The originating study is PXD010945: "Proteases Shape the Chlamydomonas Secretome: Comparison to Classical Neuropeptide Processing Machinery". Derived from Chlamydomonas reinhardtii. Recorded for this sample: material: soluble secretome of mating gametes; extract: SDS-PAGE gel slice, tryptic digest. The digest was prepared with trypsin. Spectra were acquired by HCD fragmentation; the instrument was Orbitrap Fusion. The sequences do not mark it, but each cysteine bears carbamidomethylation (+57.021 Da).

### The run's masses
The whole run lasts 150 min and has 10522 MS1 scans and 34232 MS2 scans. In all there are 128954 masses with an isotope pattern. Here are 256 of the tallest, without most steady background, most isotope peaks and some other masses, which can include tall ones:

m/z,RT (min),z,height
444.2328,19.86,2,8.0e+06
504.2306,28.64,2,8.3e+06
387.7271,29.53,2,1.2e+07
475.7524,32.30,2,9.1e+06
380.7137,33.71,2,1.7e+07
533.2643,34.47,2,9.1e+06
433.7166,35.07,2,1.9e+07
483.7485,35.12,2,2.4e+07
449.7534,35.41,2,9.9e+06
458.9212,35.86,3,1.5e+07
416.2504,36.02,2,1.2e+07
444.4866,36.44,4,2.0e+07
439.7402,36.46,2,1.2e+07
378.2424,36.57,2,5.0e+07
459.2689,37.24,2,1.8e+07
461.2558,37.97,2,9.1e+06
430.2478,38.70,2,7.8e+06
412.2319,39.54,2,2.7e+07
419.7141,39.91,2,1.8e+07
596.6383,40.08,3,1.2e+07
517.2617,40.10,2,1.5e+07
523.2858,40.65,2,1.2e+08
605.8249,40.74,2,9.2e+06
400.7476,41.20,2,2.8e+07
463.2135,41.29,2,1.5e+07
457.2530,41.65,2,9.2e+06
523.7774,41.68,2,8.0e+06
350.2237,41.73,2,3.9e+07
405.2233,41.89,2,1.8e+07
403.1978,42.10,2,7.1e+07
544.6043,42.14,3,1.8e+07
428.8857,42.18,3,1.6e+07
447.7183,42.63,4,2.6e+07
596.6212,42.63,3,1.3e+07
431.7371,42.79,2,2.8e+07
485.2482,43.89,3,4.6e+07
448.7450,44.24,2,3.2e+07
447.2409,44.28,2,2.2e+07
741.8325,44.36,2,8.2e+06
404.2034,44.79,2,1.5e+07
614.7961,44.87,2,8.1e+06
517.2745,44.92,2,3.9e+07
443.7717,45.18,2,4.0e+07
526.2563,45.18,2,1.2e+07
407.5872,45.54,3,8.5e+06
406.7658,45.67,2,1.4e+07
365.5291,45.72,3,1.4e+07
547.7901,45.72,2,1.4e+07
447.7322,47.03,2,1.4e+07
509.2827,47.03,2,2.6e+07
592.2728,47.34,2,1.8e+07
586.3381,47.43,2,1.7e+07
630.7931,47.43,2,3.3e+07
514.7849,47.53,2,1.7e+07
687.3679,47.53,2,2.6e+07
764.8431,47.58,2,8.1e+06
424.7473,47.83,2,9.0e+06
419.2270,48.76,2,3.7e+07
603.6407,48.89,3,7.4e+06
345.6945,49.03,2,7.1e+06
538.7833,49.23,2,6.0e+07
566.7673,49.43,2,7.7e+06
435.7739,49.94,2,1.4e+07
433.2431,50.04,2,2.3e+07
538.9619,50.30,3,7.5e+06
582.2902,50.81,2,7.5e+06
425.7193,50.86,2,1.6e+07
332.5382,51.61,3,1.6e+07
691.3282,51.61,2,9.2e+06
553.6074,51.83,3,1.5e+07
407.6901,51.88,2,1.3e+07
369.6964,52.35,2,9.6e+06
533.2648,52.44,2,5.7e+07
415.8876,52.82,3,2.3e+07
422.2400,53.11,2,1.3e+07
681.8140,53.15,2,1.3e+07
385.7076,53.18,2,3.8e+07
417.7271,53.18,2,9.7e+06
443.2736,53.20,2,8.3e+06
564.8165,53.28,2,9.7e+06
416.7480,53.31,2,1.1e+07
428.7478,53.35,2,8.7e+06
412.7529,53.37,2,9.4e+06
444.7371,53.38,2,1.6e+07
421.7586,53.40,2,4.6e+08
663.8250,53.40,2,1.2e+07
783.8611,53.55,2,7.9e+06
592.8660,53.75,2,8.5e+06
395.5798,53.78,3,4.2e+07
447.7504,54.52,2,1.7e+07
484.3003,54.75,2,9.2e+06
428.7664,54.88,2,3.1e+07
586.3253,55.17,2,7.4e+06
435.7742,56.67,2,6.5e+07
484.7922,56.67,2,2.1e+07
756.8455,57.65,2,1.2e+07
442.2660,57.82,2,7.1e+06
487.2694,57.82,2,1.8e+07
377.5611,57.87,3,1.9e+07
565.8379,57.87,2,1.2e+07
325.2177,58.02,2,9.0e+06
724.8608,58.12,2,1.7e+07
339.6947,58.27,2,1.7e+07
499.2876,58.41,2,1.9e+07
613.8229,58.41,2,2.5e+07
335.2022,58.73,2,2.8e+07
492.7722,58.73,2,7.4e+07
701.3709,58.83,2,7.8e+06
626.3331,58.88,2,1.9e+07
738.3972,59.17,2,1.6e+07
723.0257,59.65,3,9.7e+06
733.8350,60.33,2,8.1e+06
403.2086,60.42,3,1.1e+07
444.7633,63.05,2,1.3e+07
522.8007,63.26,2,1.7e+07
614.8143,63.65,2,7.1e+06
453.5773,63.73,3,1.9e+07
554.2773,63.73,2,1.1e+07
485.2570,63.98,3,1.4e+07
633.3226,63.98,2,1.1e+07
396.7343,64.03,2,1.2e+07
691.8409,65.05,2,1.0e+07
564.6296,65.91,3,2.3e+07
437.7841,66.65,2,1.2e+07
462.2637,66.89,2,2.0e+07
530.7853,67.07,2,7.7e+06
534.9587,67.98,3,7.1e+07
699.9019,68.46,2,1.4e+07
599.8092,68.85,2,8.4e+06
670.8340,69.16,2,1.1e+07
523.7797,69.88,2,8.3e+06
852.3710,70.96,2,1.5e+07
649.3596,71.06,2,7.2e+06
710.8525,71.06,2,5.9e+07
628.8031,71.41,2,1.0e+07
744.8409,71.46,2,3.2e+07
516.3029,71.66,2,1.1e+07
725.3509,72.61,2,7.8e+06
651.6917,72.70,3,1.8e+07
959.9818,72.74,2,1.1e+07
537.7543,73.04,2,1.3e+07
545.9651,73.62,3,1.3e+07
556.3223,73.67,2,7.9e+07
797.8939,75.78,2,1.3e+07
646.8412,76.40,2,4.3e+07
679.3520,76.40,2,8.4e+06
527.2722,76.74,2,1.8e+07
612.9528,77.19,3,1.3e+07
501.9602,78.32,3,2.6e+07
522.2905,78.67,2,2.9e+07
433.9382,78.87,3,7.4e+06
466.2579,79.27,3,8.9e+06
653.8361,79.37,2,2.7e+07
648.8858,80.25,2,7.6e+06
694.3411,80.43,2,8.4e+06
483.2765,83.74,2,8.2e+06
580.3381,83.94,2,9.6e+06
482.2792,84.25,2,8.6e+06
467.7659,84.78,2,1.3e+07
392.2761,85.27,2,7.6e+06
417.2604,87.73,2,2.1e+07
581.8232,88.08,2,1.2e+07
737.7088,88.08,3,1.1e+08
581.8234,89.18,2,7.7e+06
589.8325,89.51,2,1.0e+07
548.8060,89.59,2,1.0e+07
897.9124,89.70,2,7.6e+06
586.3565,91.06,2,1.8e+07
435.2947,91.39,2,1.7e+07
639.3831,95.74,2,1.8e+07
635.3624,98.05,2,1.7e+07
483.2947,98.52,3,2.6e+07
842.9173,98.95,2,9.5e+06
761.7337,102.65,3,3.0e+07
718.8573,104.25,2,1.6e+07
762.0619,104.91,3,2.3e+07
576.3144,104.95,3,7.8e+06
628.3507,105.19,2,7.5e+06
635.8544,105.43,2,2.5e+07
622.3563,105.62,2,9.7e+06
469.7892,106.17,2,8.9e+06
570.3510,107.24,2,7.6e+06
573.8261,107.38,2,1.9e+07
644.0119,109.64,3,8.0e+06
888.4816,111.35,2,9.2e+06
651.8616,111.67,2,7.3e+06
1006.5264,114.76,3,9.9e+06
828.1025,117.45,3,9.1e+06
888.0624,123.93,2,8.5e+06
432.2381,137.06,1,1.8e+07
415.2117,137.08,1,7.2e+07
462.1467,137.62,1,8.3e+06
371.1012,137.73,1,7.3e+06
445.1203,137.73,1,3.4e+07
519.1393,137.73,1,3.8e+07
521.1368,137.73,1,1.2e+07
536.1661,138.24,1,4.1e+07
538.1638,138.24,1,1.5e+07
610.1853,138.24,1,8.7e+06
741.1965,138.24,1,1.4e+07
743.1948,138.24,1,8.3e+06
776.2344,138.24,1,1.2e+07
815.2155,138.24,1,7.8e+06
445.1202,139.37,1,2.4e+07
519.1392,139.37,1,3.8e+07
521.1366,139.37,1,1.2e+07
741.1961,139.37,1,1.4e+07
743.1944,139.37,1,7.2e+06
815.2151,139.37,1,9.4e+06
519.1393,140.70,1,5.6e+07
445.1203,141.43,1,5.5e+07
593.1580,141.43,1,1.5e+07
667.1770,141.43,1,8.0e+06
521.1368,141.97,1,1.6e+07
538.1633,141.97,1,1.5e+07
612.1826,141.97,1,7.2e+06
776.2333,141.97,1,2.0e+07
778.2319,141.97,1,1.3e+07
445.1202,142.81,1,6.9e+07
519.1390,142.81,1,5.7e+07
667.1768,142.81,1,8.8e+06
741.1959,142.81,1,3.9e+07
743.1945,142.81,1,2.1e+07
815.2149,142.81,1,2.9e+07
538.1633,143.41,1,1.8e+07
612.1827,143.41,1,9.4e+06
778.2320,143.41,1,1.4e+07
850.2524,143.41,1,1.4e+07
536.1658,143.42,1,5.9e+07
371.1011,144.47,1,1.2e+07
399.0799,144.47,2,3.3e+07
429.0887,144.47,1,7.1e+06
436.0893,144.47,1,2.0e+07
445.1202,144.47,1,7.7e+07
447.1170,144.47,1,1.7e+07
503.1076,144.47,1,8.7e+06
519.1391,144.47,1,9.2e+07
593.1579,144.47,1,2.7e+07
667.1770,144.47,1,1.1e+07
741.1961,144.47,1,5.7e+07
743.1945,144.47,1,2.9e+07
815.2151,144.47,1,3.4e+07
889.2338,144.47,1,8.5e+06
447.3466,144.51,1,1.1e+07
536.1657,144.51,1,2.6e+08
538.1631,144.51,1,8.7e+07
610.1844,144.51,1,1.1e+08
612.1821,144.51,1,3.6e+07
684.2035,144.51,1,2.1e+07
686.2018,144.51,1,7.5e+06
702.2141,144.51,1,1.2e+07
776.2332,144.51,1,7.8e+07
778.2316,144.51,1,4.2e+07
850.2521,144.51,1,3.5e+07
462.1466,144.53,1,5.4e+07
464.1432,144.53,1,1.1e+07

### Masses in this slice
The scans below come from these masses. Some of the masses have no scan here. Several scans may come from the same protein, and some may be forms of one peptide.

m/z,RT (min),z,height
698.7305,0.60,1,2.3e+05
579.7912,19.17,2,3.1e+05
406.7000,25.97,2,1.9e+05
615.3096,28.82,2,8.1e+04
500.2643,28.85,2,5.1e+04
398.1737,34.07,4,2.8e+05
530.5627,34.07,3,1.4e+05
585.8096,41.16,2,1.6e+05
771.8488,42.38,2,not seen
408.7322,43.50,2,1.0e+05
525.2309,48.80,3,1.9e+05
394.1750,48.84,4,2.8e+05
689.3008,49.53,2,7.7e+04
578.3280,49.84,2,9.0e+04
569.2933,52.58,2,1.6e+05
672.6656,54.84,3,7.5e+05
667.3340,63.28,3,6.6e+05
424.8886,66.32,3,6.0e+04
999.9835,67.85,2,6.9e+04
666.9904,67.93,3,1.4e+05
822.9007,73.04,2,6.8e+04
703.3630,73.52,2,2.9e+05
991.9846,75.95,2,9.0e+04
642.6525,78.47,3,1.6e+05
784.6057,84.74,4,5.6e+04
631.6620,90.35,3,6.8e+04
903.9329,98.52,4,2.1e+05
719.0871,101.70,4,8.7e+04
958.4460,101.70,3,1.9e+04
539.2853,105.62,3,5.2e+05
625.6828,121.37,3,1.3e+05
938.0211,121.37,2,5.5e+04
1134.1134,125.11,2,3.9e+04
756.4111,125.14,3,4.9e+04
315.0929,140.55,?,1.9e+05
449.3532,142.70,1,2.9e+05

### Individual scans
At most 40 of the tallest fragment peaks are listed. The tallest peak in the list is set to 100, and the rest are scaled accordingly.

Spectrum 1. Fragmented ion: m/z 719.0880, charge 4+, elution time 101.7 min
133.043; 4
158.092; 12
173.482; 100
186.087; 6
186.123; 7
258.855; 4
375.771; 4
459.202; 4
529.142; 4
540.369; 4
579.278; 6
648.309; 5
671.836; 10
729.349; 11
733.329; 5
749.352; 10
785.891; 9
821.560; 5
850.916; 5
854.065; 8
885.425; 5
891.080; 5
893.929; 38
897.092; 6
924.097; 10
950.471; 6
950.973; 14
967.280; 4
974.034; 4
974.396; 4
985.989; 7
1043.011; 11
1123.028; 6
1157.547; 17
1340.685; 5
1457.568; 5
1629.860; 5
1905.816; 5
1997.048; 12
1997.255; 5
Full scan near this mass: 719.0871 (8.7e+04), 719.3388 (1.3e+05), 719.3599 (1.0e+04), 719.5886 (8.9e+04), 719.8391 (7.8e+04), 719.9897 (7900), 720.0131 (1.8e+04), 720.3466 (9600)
Peak assignments: 648.309 is y5+, 1157.547 is y9+, 579.278 is y9++, 671.836 is y11++, 729.349 is y12++, 785.891 is y13++, 893.929 is y15++, 950.471 is y16++, 985.989 is y17++, 1043.011 is y18++, 1123.028 is y19++, 854.065 is y22+++, 186.087 is b2+, 974.396 is b9+, 158.092 is a2+, 186.123 is int(GK), 459.202 is int(ICNA), 133.043 is imm. C(cam)
Candidate sequences:
* NAQDSICNAISEIDGKPFHQDAWTR (very high, 99%)

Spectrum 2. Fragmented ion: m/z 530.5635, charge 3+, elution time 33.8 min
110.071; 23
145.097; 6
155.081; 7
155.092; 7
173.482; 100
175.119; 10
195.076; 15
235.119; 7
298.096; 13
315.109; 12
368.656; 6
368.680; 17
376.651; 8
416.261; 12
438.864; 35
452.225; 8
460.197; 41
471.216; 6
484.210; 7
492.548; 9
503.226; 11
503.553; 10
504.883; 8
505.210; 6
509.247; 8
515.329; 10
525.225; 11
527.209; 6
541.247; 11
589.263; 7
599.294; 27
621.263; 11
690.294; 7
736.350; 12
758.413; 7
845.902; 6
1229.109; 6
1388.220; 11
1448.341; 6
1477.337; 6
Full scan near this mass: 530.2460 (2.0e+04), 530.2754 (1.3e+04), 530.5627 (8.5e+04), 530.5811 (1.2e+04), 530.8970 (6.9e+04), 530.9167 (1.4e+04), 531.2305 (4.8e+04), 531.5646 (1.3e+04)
Peak assignments: 175.119 is y1+, 452.225 is y3+, 599.294 is y4+, 736.350 is y5+, 368.680 is y5++, 541.247 is y8++, 621.263 is y9++, 460.197 is y10+++, 492.548 is y11+++, 484.210 is y7-NH3++, 509.247 is y8-CH4SO++, 589.263 is y9-CH4SO++, 195.076 is b2-NH3+, 110.071 is imm. H
Candidate sequences:
* NPHCPTM(+15.99)HFNYR (very high, 99%)

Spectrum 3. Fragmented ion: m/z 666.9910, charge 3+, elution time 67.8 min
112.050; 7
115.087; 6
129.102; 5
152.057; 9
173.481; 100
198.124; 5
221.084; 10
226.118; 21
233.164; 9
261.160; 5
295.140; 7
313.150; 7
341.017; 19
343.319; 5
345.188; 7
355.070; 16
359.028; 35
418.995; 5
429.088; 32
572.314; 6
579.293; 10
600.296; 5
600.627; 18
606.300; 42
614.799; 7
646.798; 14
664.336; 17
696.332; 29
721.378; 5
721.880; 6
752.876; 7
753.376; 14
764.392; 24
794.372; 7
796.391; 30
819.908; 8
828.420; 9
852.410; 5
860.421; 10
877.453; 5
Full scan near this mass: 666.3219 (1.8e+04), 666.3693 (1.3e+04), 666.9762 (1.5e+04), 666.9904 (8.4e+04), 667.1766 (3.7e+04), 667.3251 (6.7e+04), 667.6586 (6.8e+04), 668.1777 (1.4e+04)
Peak assignments: 646.798 is y11++, 696.332 is y12++, 752.876 is y13++, 796.391 is y14++, 860.421 is y15++, 606.300 is y16+++, 345.188 is y3-CH4SO+, 614.799 is y11-CH4SO++, 664.336 is y12-CH4SO++, 764.392 is y14-CH4SO++, 828.420 is y15-CH4SO++
Candidate sequences:
* (-17.03)-QAPQSLVRPGIDTEDSM(+15.99)R (high, 90%)

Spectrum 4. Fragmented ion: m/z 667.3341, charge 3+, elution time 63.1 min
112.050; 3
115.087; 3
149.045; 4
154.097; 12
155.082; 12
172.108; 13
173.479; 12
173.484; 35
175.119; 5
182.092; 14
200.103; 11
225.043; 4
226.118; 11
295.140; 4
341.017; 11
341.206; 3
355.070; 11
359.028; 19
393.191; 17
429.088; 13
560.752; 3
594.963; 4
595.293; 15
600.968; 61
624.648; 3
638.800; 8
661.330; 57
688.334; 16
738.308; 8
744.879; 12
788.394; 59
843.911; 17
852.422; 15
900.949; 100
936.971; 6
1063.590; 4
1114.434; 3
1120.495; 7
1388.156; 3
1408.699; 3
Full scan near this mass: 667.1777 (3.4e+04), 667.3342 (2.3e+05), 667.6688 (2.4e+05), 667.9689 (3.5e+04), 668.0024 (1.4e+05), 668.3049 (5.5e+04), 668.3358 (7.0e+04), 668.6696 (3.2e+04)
Peak assignments: 175.119 is y1+, 393.191 is y3+, 738.308 is y6+, 1120.495 is y10+, 560.752 is y10++, 638.800 is y11++, 688.334 is y12++, 744.879 is y13++, 788.394 is y14++, 852.422 is y15++, 900.949 is y16++, 600.968 is y16+++, 624.648 is y17+++, 200.103 is b2+, 843.911 is y15-NH3++, 182.092 is b2-H2O+, 172.108 is a2+, 661.330 is precursor-H2O+++, 155.082 is int(PG), 226.118 is int(PQ)
Candidate sequences:
* QAPQSLVRPGIDTEDSMR (very high, 99%)

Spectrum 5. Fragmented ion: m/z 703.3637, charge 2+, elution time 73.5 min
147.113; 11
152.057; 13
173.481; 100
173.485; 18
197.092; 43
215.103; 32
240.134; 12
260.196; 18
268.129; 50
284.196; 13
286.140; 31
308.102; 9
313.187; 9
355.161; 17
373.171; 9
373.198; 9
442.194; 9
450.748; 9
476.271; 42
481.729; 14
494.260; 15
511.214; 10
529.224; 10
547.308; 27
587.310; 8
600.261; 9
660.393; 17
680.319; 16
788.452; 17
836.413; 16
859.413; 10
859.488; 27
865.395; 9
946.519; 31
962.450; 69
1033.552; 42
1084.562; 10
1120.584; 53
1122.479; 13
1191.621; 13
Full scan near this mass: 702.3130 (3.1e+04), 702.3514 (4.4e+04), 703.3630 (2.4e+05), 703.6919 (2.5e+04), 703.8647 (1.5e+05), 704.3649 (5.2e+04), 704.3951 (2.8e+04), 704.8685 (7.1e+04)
Peak assignments: 147.113 is y1+, 260.196 is y2+, 476.271 is y4+, 547.308 is y5+, 660.393 is y6+, 788.452 is y7+, 859.488 is y8+, 946.519 is y9+, 1033.552 is y10+, 1120.584 is y11+, 1191.621 is y12+, 215.103 is b2+, 286.140 is b3+, 373.171 is b4+, 859.413 is b9+, 587.310 is y12-H2O++, 197.092 is b2-H2O+, 268.129 is b3-H2O+, 355.161 is b4-H2O+, 442.194 is b5-H2O+, 529.224 is b6-H2O+, 600.261 is b7-H2O+, 313.187 is int(AQL)
Candidate sequences:
* (+42.01)-ATASSSAQLASELK (very high, 99%)

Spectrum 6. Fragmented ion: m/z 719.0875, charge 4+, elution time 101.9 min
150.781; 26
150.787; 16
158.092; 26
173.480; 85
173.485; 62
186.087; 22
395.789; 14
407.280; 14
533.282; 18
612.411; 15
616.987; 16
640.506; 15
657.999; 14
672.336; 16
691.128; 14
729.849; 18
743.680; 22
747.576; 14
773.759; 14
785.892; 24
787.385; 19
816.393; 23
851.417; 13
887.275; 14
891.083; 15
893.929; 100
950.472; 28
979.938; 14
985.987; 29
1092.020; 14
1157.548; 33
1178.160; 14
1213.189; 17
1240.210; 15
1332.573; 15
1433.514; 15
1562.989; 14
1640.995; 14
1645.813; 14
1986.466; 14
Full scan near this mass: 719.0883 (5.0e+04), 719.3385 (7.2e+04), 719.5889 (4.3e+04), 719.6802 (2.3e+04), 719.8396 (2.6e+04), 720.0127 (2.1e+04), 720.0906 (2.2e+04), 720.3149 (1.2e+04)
Same precursor as scan 1 and at about the same time. Shared peaks include scan 1's b2+, y9+, y13++, y15++, y16++ and y17++.
Peak assignments: 533.282 is y4+, 1157.548 is y9+, 785.892 is y13++, 893.929 is y15++, 950.472 is y16++, 985.987 is y17++, 186.087 is b2+, 158.092 is a2+
Candidate sequences:
* NAQDSICNAISEIDGKPFHQDAWTR (high, 90%)

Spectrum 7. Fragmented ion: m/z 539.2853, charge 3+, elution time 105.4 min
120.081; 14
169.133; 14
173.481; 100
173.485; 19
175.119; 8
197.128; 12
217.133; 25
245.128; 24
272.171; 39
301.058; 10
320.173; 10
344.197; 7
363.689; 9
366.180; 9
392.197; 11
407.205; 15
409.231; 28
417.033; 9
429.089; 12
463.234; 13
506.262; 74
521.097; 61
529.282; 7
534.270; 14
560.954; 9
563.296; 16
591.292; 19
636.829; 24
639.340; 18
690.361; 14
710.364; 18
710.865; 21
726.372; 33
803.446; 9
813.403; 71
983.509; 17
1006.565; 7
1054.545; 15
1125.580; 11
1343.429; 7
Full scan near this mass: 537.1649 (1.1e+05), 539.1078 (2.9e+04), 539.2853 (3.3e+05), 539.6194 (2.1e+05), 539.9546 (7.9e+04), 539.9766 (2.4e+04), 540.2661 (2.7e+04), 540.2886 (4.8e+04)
Peak assignments: 175.119 is y1+, 272.171 is y2+, 409.231 is y3+, 639.340 is y5+, 320.173 is y5++, 726.372 is y6+, 363.689 is y6++, 813.403 is y7+, 407.205 is y7++, 983.509 is y9+, 1054.545 is y10+, 1125.580 is y11+, 563.296 is y11++, 636.829 is y12++, 710.364 is y13++, 506.262 is y14+++, 197.128 is b2+, 344.197 is b3+, 690.361 is b7+, 803.446 is b8+, 169.133 is a2+, 217.133 is int(PF-CO), 245.128 is int(PF), 366.180 is int(FFA), 392.197 is int(PFF), 463.234 is int(PFFA), 534.270 is int(PFFAA), 591.292 is int(PFFAAG), 120.081 is imm. F, 710.865 is y13++ isotope
Candidate sequences:
* VPFFAAGISSVMHPR (very high, 99%)

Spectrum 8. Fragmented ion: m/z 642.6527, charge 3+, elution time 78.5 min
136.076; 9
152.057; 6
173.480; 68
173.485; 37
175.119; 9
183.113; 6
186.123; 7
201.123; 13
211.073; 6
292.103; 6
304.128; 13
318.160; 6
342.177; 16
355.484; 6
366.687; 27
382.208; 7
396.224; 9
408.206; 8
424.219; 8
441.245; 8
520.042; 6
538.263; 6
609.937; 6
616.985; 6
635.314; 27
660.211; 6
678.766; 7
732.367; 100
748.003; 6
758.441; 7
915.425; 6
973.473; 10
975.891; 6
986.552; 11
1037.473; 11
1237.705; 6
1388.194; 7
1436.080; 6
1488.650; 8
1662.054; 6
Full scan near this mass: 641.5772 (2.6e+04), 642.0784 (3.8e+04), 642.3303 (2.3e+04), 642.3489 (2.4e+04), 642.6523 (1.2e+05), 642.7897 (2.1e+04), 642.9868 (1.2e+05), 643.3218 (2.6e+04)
Peak assignments: 175.119 is y1+, 538.263 is y4+, 635.314 is y5+, 318.160 is y5++, 732.367 is y6+, 366.687 is y6++, 1037.473 is y9+, 342.177 is b4+, 441.245 is b5+, 973.473 is y9-CH4SO+, 424.219 is b5-NH3+, 136.076 is imm. Y
Candidate sequences:
* AGVNVSVVYGTM(+15.99)PPEAYR (high, 90%)

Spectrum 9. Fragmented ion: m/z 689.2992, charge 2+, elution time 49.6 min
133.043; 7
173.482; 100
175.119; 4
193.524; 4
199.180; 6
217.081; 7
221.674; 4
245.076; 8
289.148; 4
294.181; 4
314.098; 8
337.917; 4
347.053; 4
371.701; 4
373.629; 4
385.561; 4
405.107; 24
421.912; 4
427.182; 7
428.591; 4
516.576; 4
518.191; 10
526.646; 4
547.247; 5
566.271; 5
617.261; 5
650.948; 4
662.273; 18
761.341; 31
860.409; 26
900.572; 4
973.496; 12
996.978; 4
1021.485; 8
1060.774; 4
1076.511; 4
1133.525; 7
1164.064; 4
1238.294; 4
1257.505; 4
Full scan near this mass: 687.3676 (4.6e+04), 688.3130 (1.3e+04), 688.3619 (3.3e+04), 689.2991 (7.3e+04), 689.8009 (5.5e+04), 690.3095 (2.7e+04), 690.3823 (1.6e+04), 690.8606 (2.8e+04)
Peak assignments: 175.119 is y1+, 547.247 is y4+, 662.273 is y5+, 761.341 is y6+, 860.409 is y7+, 973.496 is y8+, 1133.525 is y9+, 245.076 is b2+, 405.107 is b3+, 518.191 is b4+, 617.261 is b5+, 217.081 is a2+, 133.043 is imm. C(cam)
Candidate sequences:
* DECLVVDEQDR (very high, 99%)

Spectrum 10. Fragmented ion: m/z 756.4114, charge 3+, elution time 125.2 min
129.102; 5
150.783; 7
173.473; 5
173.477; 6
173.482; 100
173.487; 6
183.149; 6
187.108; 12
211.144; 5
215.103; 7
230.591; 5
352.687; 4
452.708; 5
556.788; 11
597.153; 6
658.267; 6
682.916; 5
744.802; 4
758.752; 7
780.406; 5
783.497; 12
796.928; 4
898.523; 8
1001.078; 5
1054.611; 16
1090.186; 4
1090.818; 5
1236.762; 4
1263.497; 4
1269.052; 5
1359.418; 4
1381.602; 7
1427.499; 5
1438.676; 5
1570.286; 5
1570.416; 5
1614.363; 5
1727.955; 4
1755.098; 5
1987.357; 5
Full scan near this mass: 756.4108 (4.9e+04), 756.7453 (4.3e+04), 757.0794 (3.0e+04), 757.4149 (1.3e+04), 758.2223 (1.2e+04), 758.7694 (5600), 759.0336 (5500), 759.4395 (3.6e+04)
Peak assignments: 783.497 is y7+, 898.523 is y8+, 1054.611 is y10+, 215.103 is b2+, 658.267 is b6+, 129.102 is y1-H2O+, 187.108 is a2+
Candidate sequences:
* DVAENEVFPLVGVDPLIEIAK (high, 90%)

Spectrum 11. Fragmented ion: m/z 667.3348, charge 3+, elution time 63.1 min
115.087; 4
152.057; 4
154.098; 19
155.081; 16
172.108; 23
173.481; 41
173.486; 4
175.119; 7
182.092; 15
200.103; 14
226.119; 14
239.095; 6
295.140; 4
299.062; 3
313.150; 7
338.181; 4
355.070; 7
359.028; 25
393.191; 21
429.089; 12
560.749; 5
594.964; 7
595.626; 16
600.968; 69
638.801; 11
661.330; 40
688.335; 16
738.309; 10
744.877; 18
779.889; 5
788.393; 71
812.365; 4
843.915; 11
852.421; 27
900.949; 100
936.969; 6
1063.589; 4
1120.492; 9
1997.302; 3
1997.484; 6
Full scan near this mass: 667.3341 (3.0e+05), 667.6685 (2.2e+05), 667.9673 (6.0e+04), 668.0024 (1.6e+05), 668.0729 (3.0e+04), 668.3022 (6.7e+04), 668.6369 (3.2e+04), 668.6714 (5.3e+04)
The same precursor as scan 4 and at about the same time. Recurring here: that scan's y10++, y11++, y12++, y13++, y14++, y15++, y16++ and y16+++.
Peak assignments: 175.119 is y1+, 393.191 is y3+, 738.309 is y6+, 1120.492 is y10+, 560.749 is y10++, 638.801 is y11++, 688.335 is y12++, 744.877 is y13++, 788.393 is y14++, 852.421 is y15++, 900.949 is y16++, 600.968 is y16+++, 200.103 is b2+, 843.915 is y15-NH3++, 182.092 is b2-H2O+, 172.108 is a2+, 661.330 is precursor-H2O+++, 155.081 is int(PG), 226.119 is int(PQ), 295.140 is int(PQS-H2O), 313.150 is int(PQS)
Candidate sequences:
* QAPQSLVRPGIDTEDSMR (very high, 99%)

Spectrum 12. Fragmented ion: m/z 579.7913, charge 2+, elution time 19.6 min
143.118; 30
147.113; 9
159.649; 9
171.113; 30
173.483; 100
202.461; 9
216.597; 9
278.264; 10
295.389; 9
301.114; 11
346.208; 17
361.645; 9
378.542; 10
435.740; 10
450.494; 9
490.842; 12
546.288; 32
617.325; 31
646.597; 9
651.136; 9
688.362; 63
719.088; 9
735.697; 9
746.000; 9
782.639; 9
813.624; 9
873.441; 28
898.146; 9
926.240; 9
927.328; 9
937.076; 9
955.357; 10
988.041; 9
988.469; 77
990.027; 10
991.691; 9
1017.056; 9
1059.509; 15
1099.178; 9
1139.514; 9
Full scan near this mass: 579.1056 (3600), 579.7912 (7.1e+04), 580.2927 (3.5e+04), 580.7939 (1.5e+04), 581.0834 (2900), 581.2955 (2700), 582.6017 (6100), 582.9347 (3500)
Peak assignments: 147.113 is y1+, 346.208 is y4+, 546.288 is y6+, 617.325 is y7+, 688.362 is y8+, 873.441 is y10+, 988.469 is y11+, 1059.509 is y12+, 171.113 is b2+, 143.118 is a2+, 301.114 is int(DGQ)
Candidate sequences:
* VADGQAAAEGAAK (very high, 99%)

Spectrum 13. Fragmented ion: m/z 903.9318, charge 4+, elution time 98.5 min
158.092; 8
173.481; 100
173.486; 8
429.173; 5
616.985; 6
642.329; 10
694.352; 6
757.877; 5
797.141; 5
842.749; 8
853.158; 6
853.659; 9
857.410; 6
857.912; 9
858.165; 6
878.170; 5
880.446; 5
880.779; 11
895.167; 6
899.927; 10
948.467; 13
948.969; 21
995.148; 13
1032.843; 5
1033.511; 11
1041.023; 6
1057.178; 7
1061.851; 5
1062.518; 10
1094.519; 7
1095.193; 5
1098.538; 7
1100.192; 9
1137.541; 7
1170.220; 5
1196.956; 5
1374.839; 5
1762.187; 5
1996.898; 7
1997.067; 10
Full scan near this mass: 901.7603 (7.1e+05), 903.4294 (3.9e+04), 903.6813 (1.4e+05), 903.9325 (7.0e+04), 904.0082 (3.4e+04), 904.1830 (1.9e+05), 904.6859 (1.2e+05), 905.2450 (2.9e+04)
Peak assignments: 757.877 is y15++, 948.467 is y18++, 1041.023 is y20++, 694.352 is y20+++, 1098.538 is y21++, 995.148 is y28+++, 1032.843 is y29+++, 1061.851 is y30+++, 1100.192 is y31+++, 857.410 is y32++++, 429.173 is b4+, 642.329 is y8-H2O+, 158.092 is a2+, 948.969 is y18++ isotope
Candidate sequences:
* NAQDSICNAISEIDGKPFHQDAWTRPGGGGGISR via the M+1 peak (high, 90%)

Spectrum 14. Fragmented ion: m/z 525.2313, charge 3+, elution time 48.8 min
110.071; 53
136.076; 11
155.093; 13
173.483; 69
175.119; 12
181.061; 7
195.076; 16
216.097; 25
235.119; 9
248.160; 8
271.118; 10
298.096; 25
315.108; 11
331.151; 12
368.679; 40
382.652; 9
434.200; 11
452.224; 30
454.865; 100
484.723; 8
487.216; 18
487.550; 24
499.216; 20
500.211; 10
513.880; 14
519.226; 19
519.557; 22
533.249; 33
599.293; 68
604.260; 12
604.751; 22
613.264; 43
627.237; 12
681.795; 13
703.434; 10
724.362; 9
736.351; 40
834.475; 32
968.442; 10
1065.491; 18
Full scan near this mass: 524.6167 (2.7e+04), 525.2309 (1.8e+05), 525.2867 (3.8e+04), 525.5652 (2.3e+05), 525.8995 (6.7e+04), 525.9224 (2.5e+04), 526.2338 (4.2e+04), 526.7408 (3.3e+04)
Compared with scan 2, the neutral mass is about 16.00 Da lighter. Recurring here: that scan's y1+, y3+, y4+, y5+ and y5++. Moved by the same mass, divided by the ion's charge: that scan's y8++ to 533.249, y9++ to 613.264, y10+++ to 454.865, y11+++ to 487.216.
Peak assignments: 175.119 is y1+, 452.224 is y3+, 599.293 is y4+, 736.351 is y5+, 368.679 is y5++, 434.200 is y6++, 968.442 is y7+, 484.723 is y7++, 1065.491 is y8+, 533.249 is y8++, 613.264 is y9++, 681.795 is y10++, 454.865 is y10+++, 487.216 is y11+++, 604.260 is y9-H2O++, 604.751 is y9-NH3++, 195.076 is b2-NH3+, 331.151 is b3-H2O+, 519.226 is precursor-H2O+++, 519.557 is precursor-NH3+++, 235.119 is int(PH), 298.096 is int(HC), 110.071 is imm. H, 136.076 is imm. Y, 487.550 is y11+++ isotope
Candidate sequences:
* NPHCPTMHFNYR (very high, 99%)

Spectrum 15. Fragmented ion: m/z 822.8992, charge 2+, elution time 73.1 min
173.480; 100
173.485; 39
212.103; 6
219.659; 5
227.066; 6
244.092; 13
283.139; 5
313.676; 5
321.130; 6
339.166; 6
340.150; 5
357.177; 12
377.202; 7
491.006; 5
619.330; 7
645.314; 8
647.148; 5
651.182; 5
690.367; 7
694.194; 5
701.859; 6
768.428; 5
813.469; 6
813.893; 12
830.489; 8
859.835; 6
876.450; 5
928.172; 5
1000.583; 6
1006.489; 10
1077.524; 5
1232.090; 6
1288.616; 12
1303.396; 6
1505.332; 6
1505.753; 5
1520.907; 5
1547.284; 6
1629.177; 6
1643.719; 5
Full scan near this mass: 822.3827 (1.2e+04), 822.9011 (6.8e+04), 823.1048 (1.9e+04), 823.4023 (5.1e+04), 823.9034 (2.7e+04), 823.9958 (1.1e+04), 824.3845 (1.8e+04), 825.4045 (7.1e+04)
Peak assignments: 377.202 is y3+, 619.330 is y5+, 690.367 is y6+, 1006.489 is y9+, 1077.524 is y10+, 1288.616 is y12+, 244.092 is b2+, 357.177 is b3+, 227.066 is b2-NH3+, 339.166 is b3-H2O+, 340.150 is b3-NH3+, 813.893 is precursor-H2O++, 283.139 is int(PNA)
Candidate sequences:
* QDLPNAMNAAEITEK (very high, 99%)

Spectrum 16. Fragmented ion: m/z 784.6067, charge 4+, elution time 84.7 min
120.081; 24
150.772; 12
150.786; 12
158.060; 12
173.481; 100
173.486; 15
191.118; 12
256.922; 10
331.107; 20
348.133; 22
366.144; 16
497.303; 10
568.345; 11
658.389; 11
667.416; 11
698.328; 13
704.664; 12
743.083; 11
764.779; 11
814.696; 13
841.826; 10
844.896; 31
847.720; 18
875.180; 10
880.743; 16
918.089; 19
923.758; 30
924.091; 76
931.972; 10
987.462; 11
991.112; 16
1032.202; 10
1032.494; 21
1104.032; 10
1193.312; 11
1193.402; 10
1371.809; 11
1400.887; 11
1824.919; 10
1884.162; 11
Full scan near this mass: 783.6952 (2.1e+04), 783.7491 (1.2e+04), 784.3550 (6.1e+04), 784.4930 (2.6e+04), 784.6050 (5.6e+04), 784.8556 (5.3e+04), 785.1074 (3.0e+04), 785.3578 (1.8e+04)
Peak assignments: -
Candidate sequences: unassigned

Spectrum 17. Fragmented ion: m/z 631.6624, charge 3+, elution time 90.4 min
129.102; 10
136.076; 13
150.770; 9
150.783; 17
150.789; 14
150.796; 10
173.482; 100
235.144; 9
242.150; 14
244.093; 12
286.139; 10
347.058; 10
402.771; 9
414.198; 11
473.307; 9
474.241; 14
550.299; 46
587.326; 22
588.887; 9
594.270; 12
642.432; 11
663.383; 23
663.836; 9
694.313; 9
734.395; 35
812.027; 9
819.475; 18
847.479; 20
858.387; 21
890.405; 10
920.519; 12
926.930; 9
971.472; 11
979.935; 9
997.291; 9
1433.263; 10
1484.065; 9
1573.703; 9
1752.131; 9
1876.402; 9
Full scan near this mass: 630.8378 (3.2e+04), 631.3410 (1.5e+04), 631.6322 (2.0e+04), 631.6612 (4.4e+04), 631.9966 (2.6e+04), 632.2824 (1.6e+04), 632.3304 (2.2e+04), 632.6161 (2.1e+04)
Peak assignments: 550.299 is y6+, 663.383 is y7+, 819.475 is y9+, 920.519 is y10+, 244.093 is b3+, 129.102 is y1-H2O+
Candidate sequences:
* ADGAAATATTAATGVLGAGFAK (low, 60%)

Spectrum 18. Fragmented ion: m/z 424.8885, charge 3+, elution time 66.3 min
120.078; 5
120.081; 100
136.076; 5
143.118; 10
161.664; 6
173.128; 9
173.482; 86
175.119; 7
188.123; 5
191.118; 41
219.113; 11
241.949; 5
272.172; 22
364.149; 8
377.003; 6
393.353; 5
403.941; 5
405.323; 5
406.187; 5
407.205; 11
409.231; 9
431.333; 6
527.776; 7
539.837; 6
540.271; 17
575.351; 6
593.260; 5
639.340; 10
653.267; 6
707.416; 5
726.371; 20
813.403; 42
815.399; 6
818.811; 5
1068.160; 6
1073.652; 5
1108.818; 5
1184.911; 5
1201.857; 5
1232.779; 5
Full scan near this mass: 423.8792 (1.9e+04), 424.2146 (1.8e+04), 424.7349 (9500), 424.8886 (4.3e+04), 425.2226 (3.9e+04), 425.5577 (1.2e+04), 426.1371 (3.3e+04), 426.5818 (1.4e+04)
Relative to scan 7, this peptide measures about 343.19 Da lighter. Shared peaks include scan 7's y1+, y2+, y3+, y5+, y6+, y7+ and y7++.
Peak assignments: 175.119 is y1+, 272.172 is y2+, 409.231 is y3+, 540.271 is y4+, 639.340 is y5+, 726.371 is y6+, 813.403 is y7+, 407.205 is y7++, 527.776 is y10++, 219.113 is b2+, 191.118 is a2+, 120.081 is imm. F
Candidate sequences:
* FAAGISSVMHPR (very high, 99%)

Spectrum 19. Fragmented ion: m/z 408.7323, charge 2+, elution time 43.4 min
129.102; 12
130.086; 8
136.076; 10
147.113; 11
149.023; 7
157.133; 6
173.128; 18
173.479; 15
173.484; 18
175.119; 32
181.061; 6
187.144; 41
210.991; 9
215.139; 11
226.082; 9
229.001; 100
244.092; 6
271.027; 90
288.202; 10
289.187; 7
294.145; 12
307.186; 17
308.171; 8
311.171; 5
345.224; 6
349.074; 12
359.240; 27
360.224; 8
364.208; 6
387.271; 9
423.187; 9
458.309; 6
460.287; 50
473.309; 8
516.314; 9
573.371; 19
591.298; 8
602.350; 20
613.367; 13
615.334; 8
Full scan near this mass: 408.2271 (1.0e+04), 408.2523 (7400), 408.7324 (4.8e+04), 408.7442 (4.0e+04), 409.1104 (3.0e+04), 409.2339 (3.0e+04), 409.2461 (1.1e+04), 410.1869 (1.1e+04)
Peak assignments: 175.119 is y1+, 288.202 is y2+, 359.240 is y3+, 460.287 is y4+, 573.371 is y5+, 244.092 is b2+, 226.082 is b2-H2O+
Candidate sequences:
* ENITALR (very high, 99%)

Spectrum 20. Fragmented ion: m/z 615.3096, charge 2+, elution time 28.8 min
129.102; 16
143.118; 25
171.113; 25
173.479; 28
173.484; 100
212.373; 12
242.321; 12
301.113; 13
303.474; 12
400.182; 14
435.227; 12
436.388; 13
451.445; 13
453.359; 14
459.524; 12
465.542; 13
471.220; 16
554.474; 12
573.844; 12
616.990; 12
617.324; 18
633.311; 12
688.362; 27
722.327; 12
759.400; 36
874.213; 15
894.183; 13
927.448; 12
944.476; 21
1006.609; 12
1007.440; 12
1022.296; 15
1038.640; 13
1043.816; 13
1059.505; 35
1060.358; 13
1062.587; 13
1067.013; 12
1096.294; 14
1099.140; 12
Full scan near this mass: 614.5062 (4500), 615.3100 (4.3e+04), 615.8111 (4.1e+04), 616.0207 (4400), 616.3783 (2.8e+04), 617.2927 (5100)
Against scan 12, the neutral mass is about 71.04 Da heavier. Recurring here: that scan's b2+. Moved by the same mass: that scan's y6+ to 617.324 (y7+ here), y7+ to 688.362 (y8+ here), y8+ to 759.400 (y9+ here), y10+ to 944.476 (y11+ here), y11+ to 1059.505 (y12+ here).
Peak assignments: 617.324 is y7+, 688.362 is y8+, 759.400 is y9+, 944.476 is y11+, 1059.505 is y12+, 171.113 is b2+, 471.220 is b5+, 435.227 is y10-H2O++, 927.448 is y11-NH3+, 143.118 is a2+, 301.113 is int(DGQ)
Candidate sequences:
* VADGQAAAEGAAKA (high, 90%)

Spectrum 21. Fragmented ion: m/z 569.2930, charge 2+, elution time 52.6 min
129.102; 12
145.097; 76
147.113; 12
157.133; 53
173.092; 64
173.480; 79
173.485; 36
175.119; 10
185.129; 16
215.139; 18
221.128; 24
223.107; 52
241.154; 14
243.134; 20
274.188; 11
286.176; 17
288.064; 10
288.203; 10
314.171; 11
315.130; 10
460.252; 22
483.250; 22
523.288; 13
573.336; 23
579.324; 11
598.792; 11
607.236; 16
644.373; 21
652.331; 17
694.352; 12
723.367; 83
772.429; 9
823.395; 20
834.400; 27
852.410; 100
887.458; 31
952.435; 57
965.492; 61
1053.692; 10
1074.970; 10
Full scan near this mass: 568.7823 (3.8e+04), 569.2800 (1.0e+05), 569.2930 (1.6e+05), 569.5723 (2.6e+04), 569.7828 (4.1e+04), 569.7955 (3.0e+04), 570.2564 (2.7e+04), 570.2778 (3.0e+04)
Peak assignments: 147.113 is y1+, 523.288 is y4+, 652.331 is y5+, 723.367 is y6+, 852.410 is y7+, 965.492 is y8+, 483.250 is y8++, 173.092 is b2+, 286.176 is b3+, 129.102 is y1-H2O+, 834.400 is y7-H2O+, 145.097 is a2+, 157.133 is int(AI-CO), 185.129 is int(AI), 215.139 is int(IE-CO), 243.134 is int(IE), 314.171 is int(AIE), 315.130 is int(AEN)
Candidate sequences:
* TAIEAENYVK (very high, 99%)

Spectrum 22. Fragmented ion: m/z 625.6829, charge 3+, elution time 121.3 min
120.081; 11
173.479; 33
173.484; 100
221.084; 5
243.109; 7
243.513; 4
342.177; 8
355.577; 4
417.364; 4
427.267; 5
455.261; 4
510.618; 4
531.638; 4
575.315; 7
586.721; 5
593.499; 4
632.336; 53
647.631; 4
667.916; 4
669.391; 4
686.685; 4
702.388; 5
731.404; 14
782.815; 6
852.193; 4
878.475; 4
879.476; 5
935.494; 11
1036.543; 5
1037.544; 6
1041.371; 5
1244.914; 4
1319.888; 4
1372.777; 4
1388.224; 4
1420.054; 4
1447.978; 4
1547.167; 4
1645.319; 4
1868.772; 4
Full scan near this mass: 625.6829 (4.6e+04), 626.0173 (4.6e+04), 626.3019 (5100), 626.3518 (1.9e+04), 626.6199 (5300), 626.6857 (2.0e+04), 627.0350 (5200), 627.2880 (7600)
Peak assignments: 575.315 is y5+, 632.336 is y6+, 731.404 is y7+, 878.475 is y8+, 935.494 is y9+, 1036.543 is y10+, 243.109 is b3+, 342.177 is b4+, 455.261 is b5+, 669.391 is b7+, 427.267 is a5+, 120.081 is imm. F, 879.476 is y8+ isotope, 1037.544 is y10+ isotope
Candidate sequences:
* GANVLLTGITGFVGSELAR (very high, 99%)

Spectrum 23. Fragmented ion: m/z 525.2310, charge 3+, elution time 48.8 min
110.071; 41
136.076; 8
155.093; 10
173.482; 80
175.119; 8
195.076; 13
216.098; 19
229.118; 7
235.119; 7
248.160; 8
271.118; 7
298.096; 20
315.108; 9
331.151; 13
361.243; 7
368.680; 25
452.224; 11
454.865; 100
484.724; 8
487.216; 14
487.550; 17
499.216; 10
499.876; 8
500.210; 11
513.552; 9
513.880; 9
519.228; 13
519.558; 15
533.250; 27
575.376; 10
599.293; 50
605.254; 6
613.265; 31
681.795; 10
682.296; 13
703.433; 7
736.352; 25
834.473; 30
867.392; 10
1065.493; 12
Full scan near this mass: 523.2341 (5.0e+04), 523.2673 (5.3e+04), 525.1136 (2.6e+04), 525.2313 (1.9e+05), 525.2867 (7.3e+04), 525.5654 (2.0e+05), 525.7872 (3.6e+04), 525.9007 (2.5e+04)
The same precursor as scan 14 and at about the same time. Recurring here: that scan's y5++, y7++, y8+, y8++, y9++, y10++, y10+++ and y11+++.
Peak assignments: 175.119 is y1+, 452.224 is y3+, 599.293 is y4+, 736.352 is y5+, 368.680 is y5++, 867.392 is y6+, 484.724 is y7++, 1065.493 is y8+, 533.250 is y8++, 613.265 is y9++, 681.795 is y10++, 454.865 is y10+++, 487.216 is y11+++, 195.076 is b2-NH3+, 331.151 is b3-H2O+, 519.228 is precursor-H2O+++, 519.558 is precursor-NH3+++, 235.119 is int(PH), 298.096 is int(HC), 110.071 is imm. H, 136.076 is imm. Y, 487.550 is y11+++ isotope, 682.296 is y10++ isotope
Candidate sequences:
* NPHCPTMHFNYR (very high, 99%)
Another precursor seems to contribute: SQMQTIITK [z=2] - 216.098 is b2+, 248.160 is y2+, 361.243 is y3+, 575.376 is y5+, 703.433 is y6+, 834.473 is y7+

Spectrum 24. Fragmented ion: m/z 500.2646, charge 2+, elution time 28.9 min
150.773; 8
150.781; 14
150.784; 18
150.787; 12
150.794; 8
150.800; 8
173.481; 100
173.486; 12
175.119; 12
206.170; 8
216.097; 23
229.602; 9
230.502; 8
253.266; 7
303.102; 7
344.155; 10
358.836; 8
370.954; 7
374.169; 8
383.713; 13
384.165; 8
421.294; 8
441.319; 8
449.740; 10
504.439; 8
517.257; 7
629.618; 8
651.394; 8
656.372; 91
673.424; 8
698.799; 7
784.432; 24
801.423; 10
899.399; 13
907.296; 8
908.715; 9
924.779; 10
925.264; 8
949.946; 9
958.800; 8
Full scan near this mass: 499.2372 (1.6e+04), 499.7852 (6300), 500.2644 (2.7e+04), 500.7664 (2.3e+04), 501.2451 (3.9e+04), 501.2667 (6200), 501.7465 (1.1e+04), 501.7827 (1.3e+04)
Peak assignments: 175.119 is y1+, 656.372 is y6+, 784.432 is y7+, 216.097 is b2+, 344.155 is b3+, 383.713 is y7-H2O++
Candidate sequences:
* SQQPELAAR (high, 90%)

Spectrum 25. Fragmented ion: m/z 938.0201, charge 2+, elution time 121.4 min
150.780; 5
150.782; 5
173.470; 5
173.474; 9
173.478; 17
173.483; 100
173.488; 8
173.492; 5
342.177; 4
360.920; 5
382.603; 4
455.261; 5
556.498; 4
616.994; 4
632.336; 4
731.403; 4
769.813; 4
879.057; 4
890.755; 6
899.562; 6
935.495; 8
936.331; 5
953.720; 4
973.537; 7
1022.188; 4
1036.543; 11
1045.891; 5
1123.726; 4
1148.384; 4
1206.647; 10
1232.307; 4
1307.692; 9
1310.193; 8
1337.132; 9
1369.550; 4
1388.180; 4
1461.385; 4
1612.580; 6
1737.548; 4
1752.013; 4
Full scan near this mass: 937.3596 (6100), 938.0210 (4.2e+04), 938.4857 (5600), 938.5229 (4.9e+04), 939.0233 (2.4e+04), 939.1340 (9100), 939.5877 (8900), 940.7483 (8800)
Same neutral mass as scan 22, in a different charge state and at about the same time. Recurring here: that scan's b4+, b5+, y6+, y7+, y9+ and y10+.
Peak assignments: 632.336 is y6+, 731.403 is y7+, 935.495 is y9+, 1036.543 is y10+, 1206.647 is y12+, 1307.692 is y13+, 342.177 is b4+, 455.261 is b5+
Candidate sequences:
* GANVLLTGITGFVGSELAR (high, 90%)

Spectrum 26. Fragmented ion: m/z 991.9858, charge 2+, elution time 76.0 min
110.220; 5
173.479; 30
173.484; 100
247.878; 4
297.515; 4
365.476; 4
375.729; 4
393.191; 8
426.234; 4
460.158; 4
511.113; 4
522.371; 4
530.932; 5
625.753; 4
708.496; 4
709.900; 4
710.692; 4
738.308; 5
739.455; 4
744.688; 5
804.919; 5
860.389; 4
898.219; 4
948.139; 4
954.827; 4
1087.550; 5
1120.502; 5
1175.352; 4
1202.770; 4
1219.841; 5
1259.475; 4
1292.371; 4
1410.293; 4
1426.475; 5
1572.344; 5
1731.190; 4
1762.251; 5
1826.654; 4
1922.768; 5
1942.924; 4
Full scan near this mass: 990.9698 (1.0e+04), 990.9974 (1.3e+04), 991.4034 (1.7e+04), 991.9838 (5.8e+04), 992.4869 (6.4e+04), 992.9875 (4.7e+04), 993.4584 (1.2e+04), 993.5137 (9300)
Against scan 4, this peptide measures about 17.02 Da lighter. Recurring here: that scan's y3+, y6+ and y10+.
Peak assignments: 393.191 is y3+, 738.308 is y6+, 1120.502 is y10+
Candidate sequences:
* (-17.03)-QAPQSLVRPGIDTEDSMR (low, 60%)

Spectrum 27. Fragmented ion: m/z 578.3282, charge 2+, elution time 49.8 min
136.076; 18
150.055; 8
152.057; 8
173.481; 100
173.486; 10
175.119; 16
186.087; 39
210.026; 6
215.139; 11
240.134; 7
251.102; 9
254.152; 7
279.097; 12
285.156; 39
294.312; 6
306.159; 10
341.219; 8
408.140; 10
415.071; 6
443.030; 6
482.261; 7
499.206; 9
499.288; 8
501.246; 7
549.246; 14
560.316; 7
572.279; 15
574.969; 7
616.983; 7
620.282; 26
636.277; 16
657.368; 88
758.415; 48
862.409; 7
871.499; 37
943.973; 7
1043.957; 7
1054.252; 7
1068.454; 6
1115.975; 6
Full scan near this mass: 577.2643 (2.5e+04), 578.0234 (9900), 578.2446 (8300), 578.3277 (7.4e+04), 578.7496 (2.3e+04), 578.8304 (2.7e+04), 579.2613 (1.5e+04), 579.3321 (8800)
Peak assignments: 175.119 is y1+, 560.316 is y5+, 657.368 is y6+, 758.415 is y7+, 871.499 is y8+, 186.087 is b2+, 285.156 is b3+, 499.288 is b5+, 482.261 is b5-NH3+, 215.139 is int(LT)
Candidate sequences:
* ANVLTPSAVQR (very high, 99%)

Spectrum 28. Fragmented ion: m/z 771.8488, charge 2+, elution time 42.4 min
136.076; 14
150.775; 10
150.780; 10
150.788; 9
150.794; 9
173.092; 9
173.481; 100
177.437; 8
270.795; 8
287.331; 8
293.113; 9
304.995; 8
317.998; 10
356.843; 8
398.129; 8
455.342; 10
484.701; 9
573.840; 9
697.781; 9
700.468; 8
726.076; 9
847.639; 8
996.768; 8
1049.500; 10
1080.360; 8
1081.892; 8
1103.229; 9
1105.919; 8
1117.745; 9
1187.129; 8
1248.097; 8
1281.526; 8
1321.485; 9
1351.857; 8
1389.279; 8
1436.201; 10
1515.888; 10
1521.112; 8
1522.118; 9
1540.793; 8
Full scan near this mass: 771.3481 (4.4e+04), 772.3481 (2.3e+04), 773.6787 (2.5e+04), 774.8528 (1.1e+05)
Peak assignments: -
Candidate sequences: none found

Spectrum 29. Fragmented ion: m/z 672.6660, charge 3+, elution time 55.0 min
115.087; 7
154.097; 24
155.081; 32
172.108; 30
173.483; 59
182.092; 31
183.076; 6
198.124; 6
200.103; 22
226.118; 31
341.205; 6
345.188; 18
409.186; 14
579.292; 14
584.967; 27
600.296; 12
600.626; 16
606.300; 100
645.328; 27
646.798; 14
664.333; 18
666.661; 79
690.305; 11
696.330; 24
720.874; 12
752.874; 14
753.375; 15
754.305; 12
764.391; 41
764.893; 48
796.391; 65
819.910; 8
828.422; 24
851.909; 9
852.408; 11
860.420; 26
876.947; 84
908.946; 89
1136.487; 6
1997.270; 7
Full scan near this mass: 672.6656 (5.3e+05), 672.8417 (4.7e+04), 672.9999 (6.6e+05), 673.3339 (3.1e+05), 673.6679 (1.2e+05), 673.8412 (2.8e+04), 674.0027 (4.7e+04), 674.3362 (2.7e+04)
Relative to scan 11, the neutral mass is about 15.99 Da heavier. The peaks in common include scan 11's b2+. Moved by the same mass, divided by the ion's charge: scan 11's y3+ to 409.186, y6+ to 754.305, y10+ to 1136.487, y11++ to 646.798, y12++ to 696.330.
Peak assignments: 409.186 is y3+, 754.305 is y6+, 1136.487 is y10+, 646.798 is y11++, 696.330 is y12++, 752.874 is y13++, 796.391 is y14++, 860.420 is y15++, 908.946 is y16++, 606.300 is y16+++, 200.103 is b2+, 345.188 is y3-CH4SO+, 690.305 is y6-CH4SO+, 664.333 is y12-CH4SO++, 720.874 is y13-CH4SO++, 764.391 is y14-CH4SO++, 828.422 is y15-CH4SO++, 851.909 is y15-NH3++, 876.947 is y16-CH4SO++, 182.092 is b2-H2O+, 183.076 is b2-NH3+, 172.108 is a2+, 666.661 is precursor-H2O+++, 155.081 is int(PG), 198.124 is int(PQ-CO), 226.118 is int(PQ), 753.375 is y13++ isotope, 764.893 is y14-CH4SO++ isotope, 852.408 is y15-NH3++ isotope
Candidate sequences:
* QAPQSLVRPGIDTEDSM(+15.99)R (very high, 99%)

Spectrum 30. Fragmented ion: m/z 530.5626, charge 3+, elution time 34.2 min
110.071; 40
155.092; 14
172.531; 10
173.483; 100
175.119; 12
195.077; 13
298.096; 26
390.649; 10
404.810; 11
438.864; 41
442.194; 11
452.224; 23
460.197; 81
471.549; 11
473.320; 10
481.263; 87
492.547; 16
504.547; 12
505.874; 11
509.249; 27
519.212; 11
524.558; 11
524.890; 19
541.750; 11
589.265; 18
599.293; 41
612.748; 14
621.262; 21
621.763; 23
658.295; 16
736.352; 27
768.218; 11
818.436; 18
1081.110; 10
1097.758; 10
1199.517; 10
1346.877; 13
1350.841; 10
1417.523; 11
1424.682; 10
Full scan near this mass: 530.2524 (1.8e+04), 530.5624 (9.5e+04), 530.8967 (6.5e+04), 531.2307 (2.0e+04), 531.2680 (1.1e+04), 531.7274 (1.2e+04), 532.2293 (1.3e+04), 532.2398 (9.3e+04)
Same precursor as scan 2 and at about the same time. Recurring here: scan 2's y1+, y3+, y4+, y5+, y9++, y10+++ and y11+++.
Peak assignments: 175.119 is y1+, 452.224 is y3+, 599.293 is y4+, 736.352 is y5+, 442.194 is y6++, 621.262 is y9++, 460.197 is y10+++, 492.547 is y11+++, 589.265 is y9-CH4SO++, 612.748 is y9-NH3++, 195.077 is b2-NH3+, 524.558 is precursor-H2O+++, 524.890 is precursor-NH3+++, 110.071 is imm. H, 621.763 is y9++ isotope
Candidate sequences:
* NPHCPTM(+15.99)HFNYR (very high, 99%)

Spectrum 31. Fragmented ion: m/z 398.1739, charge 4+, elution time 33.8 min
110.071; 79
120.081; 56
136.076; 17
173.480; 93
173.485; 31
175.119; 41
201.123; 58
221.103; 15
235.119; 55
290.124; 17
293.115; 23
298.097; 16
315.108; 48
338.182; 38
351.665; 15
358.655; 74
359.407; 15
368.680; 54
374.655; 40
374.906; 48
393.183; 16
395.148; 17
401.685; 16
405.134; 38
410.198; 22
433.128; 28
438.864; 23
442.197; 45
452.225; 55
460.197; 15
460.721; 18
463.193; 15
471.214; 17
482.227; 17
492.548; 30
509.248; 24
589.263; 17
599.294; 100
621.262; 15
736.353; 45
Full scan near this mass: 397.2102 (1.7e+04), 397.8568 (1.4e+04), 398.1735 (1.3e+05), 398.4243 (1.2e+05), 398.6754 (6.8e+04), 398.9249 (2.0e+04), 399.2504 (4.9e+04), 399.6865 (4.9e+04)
Same neutral mass as scan 30, at another charge and at about the same time. The peaks in common include that scan's y1+, y3+, y4+, y5+, y6++, y9++, y10+++ and y11+++.
Peak assignments: 175.119 is y1+, 338.182 is y2+, 452.225 is y3+, 599.294 is y4+, 736.353 is y5+, 368.680 is y5++, 442.197 is y6++, 621.262 is y9++, 460.197 is y10+++, 492.548 is y11+++, 410.198 is y6-CH4SO++, 589.263 is y9-CH4SO++, 235.119 is int(PH), 298.097 is int(HC), 395.148 is int(PHC), 110.071 is imm. H, 120.081 is imm. F, 136.076 is imm. Y
Candidate sequences:
* NPHCPTM(+15.99)HFNYR (very high, 99%)

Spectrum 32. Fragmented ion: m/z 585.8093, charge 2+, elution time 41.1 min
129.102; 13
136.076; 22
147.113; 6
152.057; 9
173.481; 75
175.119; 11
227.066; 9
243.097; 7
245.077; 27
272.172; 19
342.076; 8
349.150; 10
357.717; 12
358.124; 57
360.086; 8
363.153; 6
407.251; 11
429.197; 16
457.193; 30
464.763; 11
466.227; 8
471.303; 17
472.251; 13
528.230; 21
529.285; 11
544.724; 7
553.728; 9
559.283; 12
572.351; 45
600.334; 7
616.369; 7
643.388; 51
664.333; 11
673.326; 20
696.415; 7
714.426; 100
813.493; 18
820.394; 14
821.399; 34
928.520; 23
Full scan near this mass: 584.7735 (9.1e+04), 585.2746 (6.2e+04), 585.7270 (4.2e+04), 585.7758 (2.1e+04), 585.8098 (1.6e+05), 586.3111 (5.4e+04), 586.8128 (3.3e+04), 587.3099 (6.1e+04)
Peak assignments: 175.119 is y1+, 272.172 is y2+, 471.303 is y4+, 572.351 is y5+, 643.388 is y6+, 714.426 is y7+, 357.717 is y7++, 813.493 is y8+, 407.251 is y8++, 928.520 is y9+, 464.763 is y9++, 529.285 is y10++, 243.097 is b2+, 358.124 is b3+, 457.193 is b4+, 528.230 is b5+, 696.415 is y7-H2O+, 429.197 is a4+, 227.066 is int(ED-H2O), 245.077 is int(ED)
Candidate sequences:
* (+42.01)-AEDVAATAKPR (very high, 99%)
Another precursor seems to contribute: YGQFNSPAER [z=2] - 349.150 is b3+, 472.251 is y4+, 559.283 is y5+, 673.326 is y6+, 820.394 is y7+

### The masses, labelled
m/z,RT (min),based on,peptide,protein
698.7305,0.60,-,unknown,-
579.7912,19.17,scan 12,VADGQAAAEGAAK,Flavanone 4-reductase (A0A2K3CZN9)
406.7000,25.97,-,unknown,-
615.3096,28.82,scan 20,VADGQAAAEGAAKA,Flavanone 4-reductase (A0A2K3CZN9)
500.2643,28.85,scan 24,SQQPELAAR,glycerophosphodiester phosphodiesterase (A8I313)
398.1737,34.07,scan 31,NPHCPTM(+15.99)HFNYR,Cpx1
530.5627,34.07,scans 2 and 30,NPHCPTM(+15.99)HFNYR,Cpx1
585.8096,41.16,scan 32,(+42.01)-AEDVAATAKPR,Diphthine--ammonia ligase (A8J349)
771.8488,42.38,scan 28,unknown,-
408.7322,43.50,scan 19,ENITALR,Diphthine--ammonia ligase (A8J349)
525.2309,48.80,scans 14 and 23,NPHCPTMHFNYR,Cpx1
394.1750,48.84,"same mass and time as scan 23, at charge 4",NPHCPTMHFNYR,Cpx1
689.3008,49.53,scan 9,DECLVVDEQDR,ipiCr1
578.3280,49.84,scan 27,ANVLTPSAVQR,glycerophosphodiester phosphodiesterase (A8I313)
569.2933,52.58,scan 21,TAIEAENYVK,Cpx1
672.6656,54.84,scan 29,QAPQSLVRPGIDTEDSM(+15.99)R,Cpx1
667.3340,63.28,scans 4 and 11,QAPQSLVRPGIDTEDSMR,Cpx1
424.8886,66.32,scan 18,FAAGISSVMHPR,Cpx1
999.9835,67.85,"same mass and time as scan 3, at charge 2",(-17.03)-QAPQSLVRPGIDTEDSM(+15.99)R,Cpx1
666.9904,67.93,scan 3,(-17.03)-QAPQSLVRPGIDTEDSM(+15.99)R,Cpx1
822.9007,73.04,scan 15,QDLPNAMNAAEITEK,a variant or close relative of ARF1
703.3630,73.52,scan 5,(+42.01)-ATASSSAQLASELK,Flavanone 4-reductase (A0A2K3CZN9)
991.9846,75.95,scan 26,(-17.03)-QAPQSLVRPGIDTEDSMR (uncertain),"Cpx1, if the peptide is right"
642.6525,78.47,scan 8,AGVNVSVVYGTM(+15.99)PPEAYR,Cpx1
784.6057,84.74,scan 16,unknown,-
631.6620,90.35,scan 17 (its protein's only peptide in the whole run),ADGAAATATTAATGVLGAGFAK (uncertain),"Uncharacterized protein (A0A2K3DVC5), if the peptide is right (rests on one peptide)"
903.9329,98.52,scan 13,NAQDSICNAISEIDGKPFHQDAWTRPGGGGGISR via the M+1 peak,Cpx1
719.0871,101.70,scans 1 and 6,NAQDSICNAISEIDGKPFHQDAWTR,Cpx1
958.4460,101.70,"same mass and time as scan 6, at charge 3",NAQDSICNAISEIDGKPFHQDAWTR,Cpx1
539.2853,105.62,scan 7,VPFFAAGISSVMHPR,Cpx1
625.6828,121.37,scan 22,GANVLLTGITGFVGSELAR,Flavanone 4-reductase (A0A2K3CZN9)
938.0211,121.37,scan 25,GANVLLTGITGFVGSELAR,Flavanone 4-reductase (A0A2K3CZN9)
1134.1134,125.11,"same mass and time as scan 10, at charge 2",DVAENEVFPLVGVDPLIEIAK,Citrate synthase (A0A2K3DVJ7)
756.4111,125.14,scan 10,DVAENEVFPLVGVDPLIEIAK,Citrate synthase (A0A2K3DVJ7)
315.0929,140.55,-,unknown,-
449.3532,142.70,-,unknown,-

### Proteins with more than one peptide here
- Scans 1, 2, 3, 4, 6, 7, 8, 11, 13, 14, 18, 21, 23, 29, 30 and 31: 8 peptides of coproporphyrinogen oxidase (Cpx1, Q9S7V1). These scans cover residues 33-60, 69-102, 113-130 and 148-174 of its 365 residues. Scan 26 may belong here too.
- Scans 5, 12, 20, 22 and 25: 4 peptides of Flavanone 4-reductase (CHLRE_13g569350v5, A0A2K3CZN9). These scans cover residues 2-34 and 354-367 of its 367 residues.
- Scans 19 and 32: 2 peptides of Diphthine--ammonia ligase (CHLRE_03g144767v5, A8J349). These scans cover residues 2-12 and 118-124 of its 339 residues.
- Scans 24 and 27: 2 peptides of glycerophosphodiester phosphodiesterase (CHLRE_02g113050v5, A8I313). These scans cover residues 132-140 and 251-261 of its 335 residues.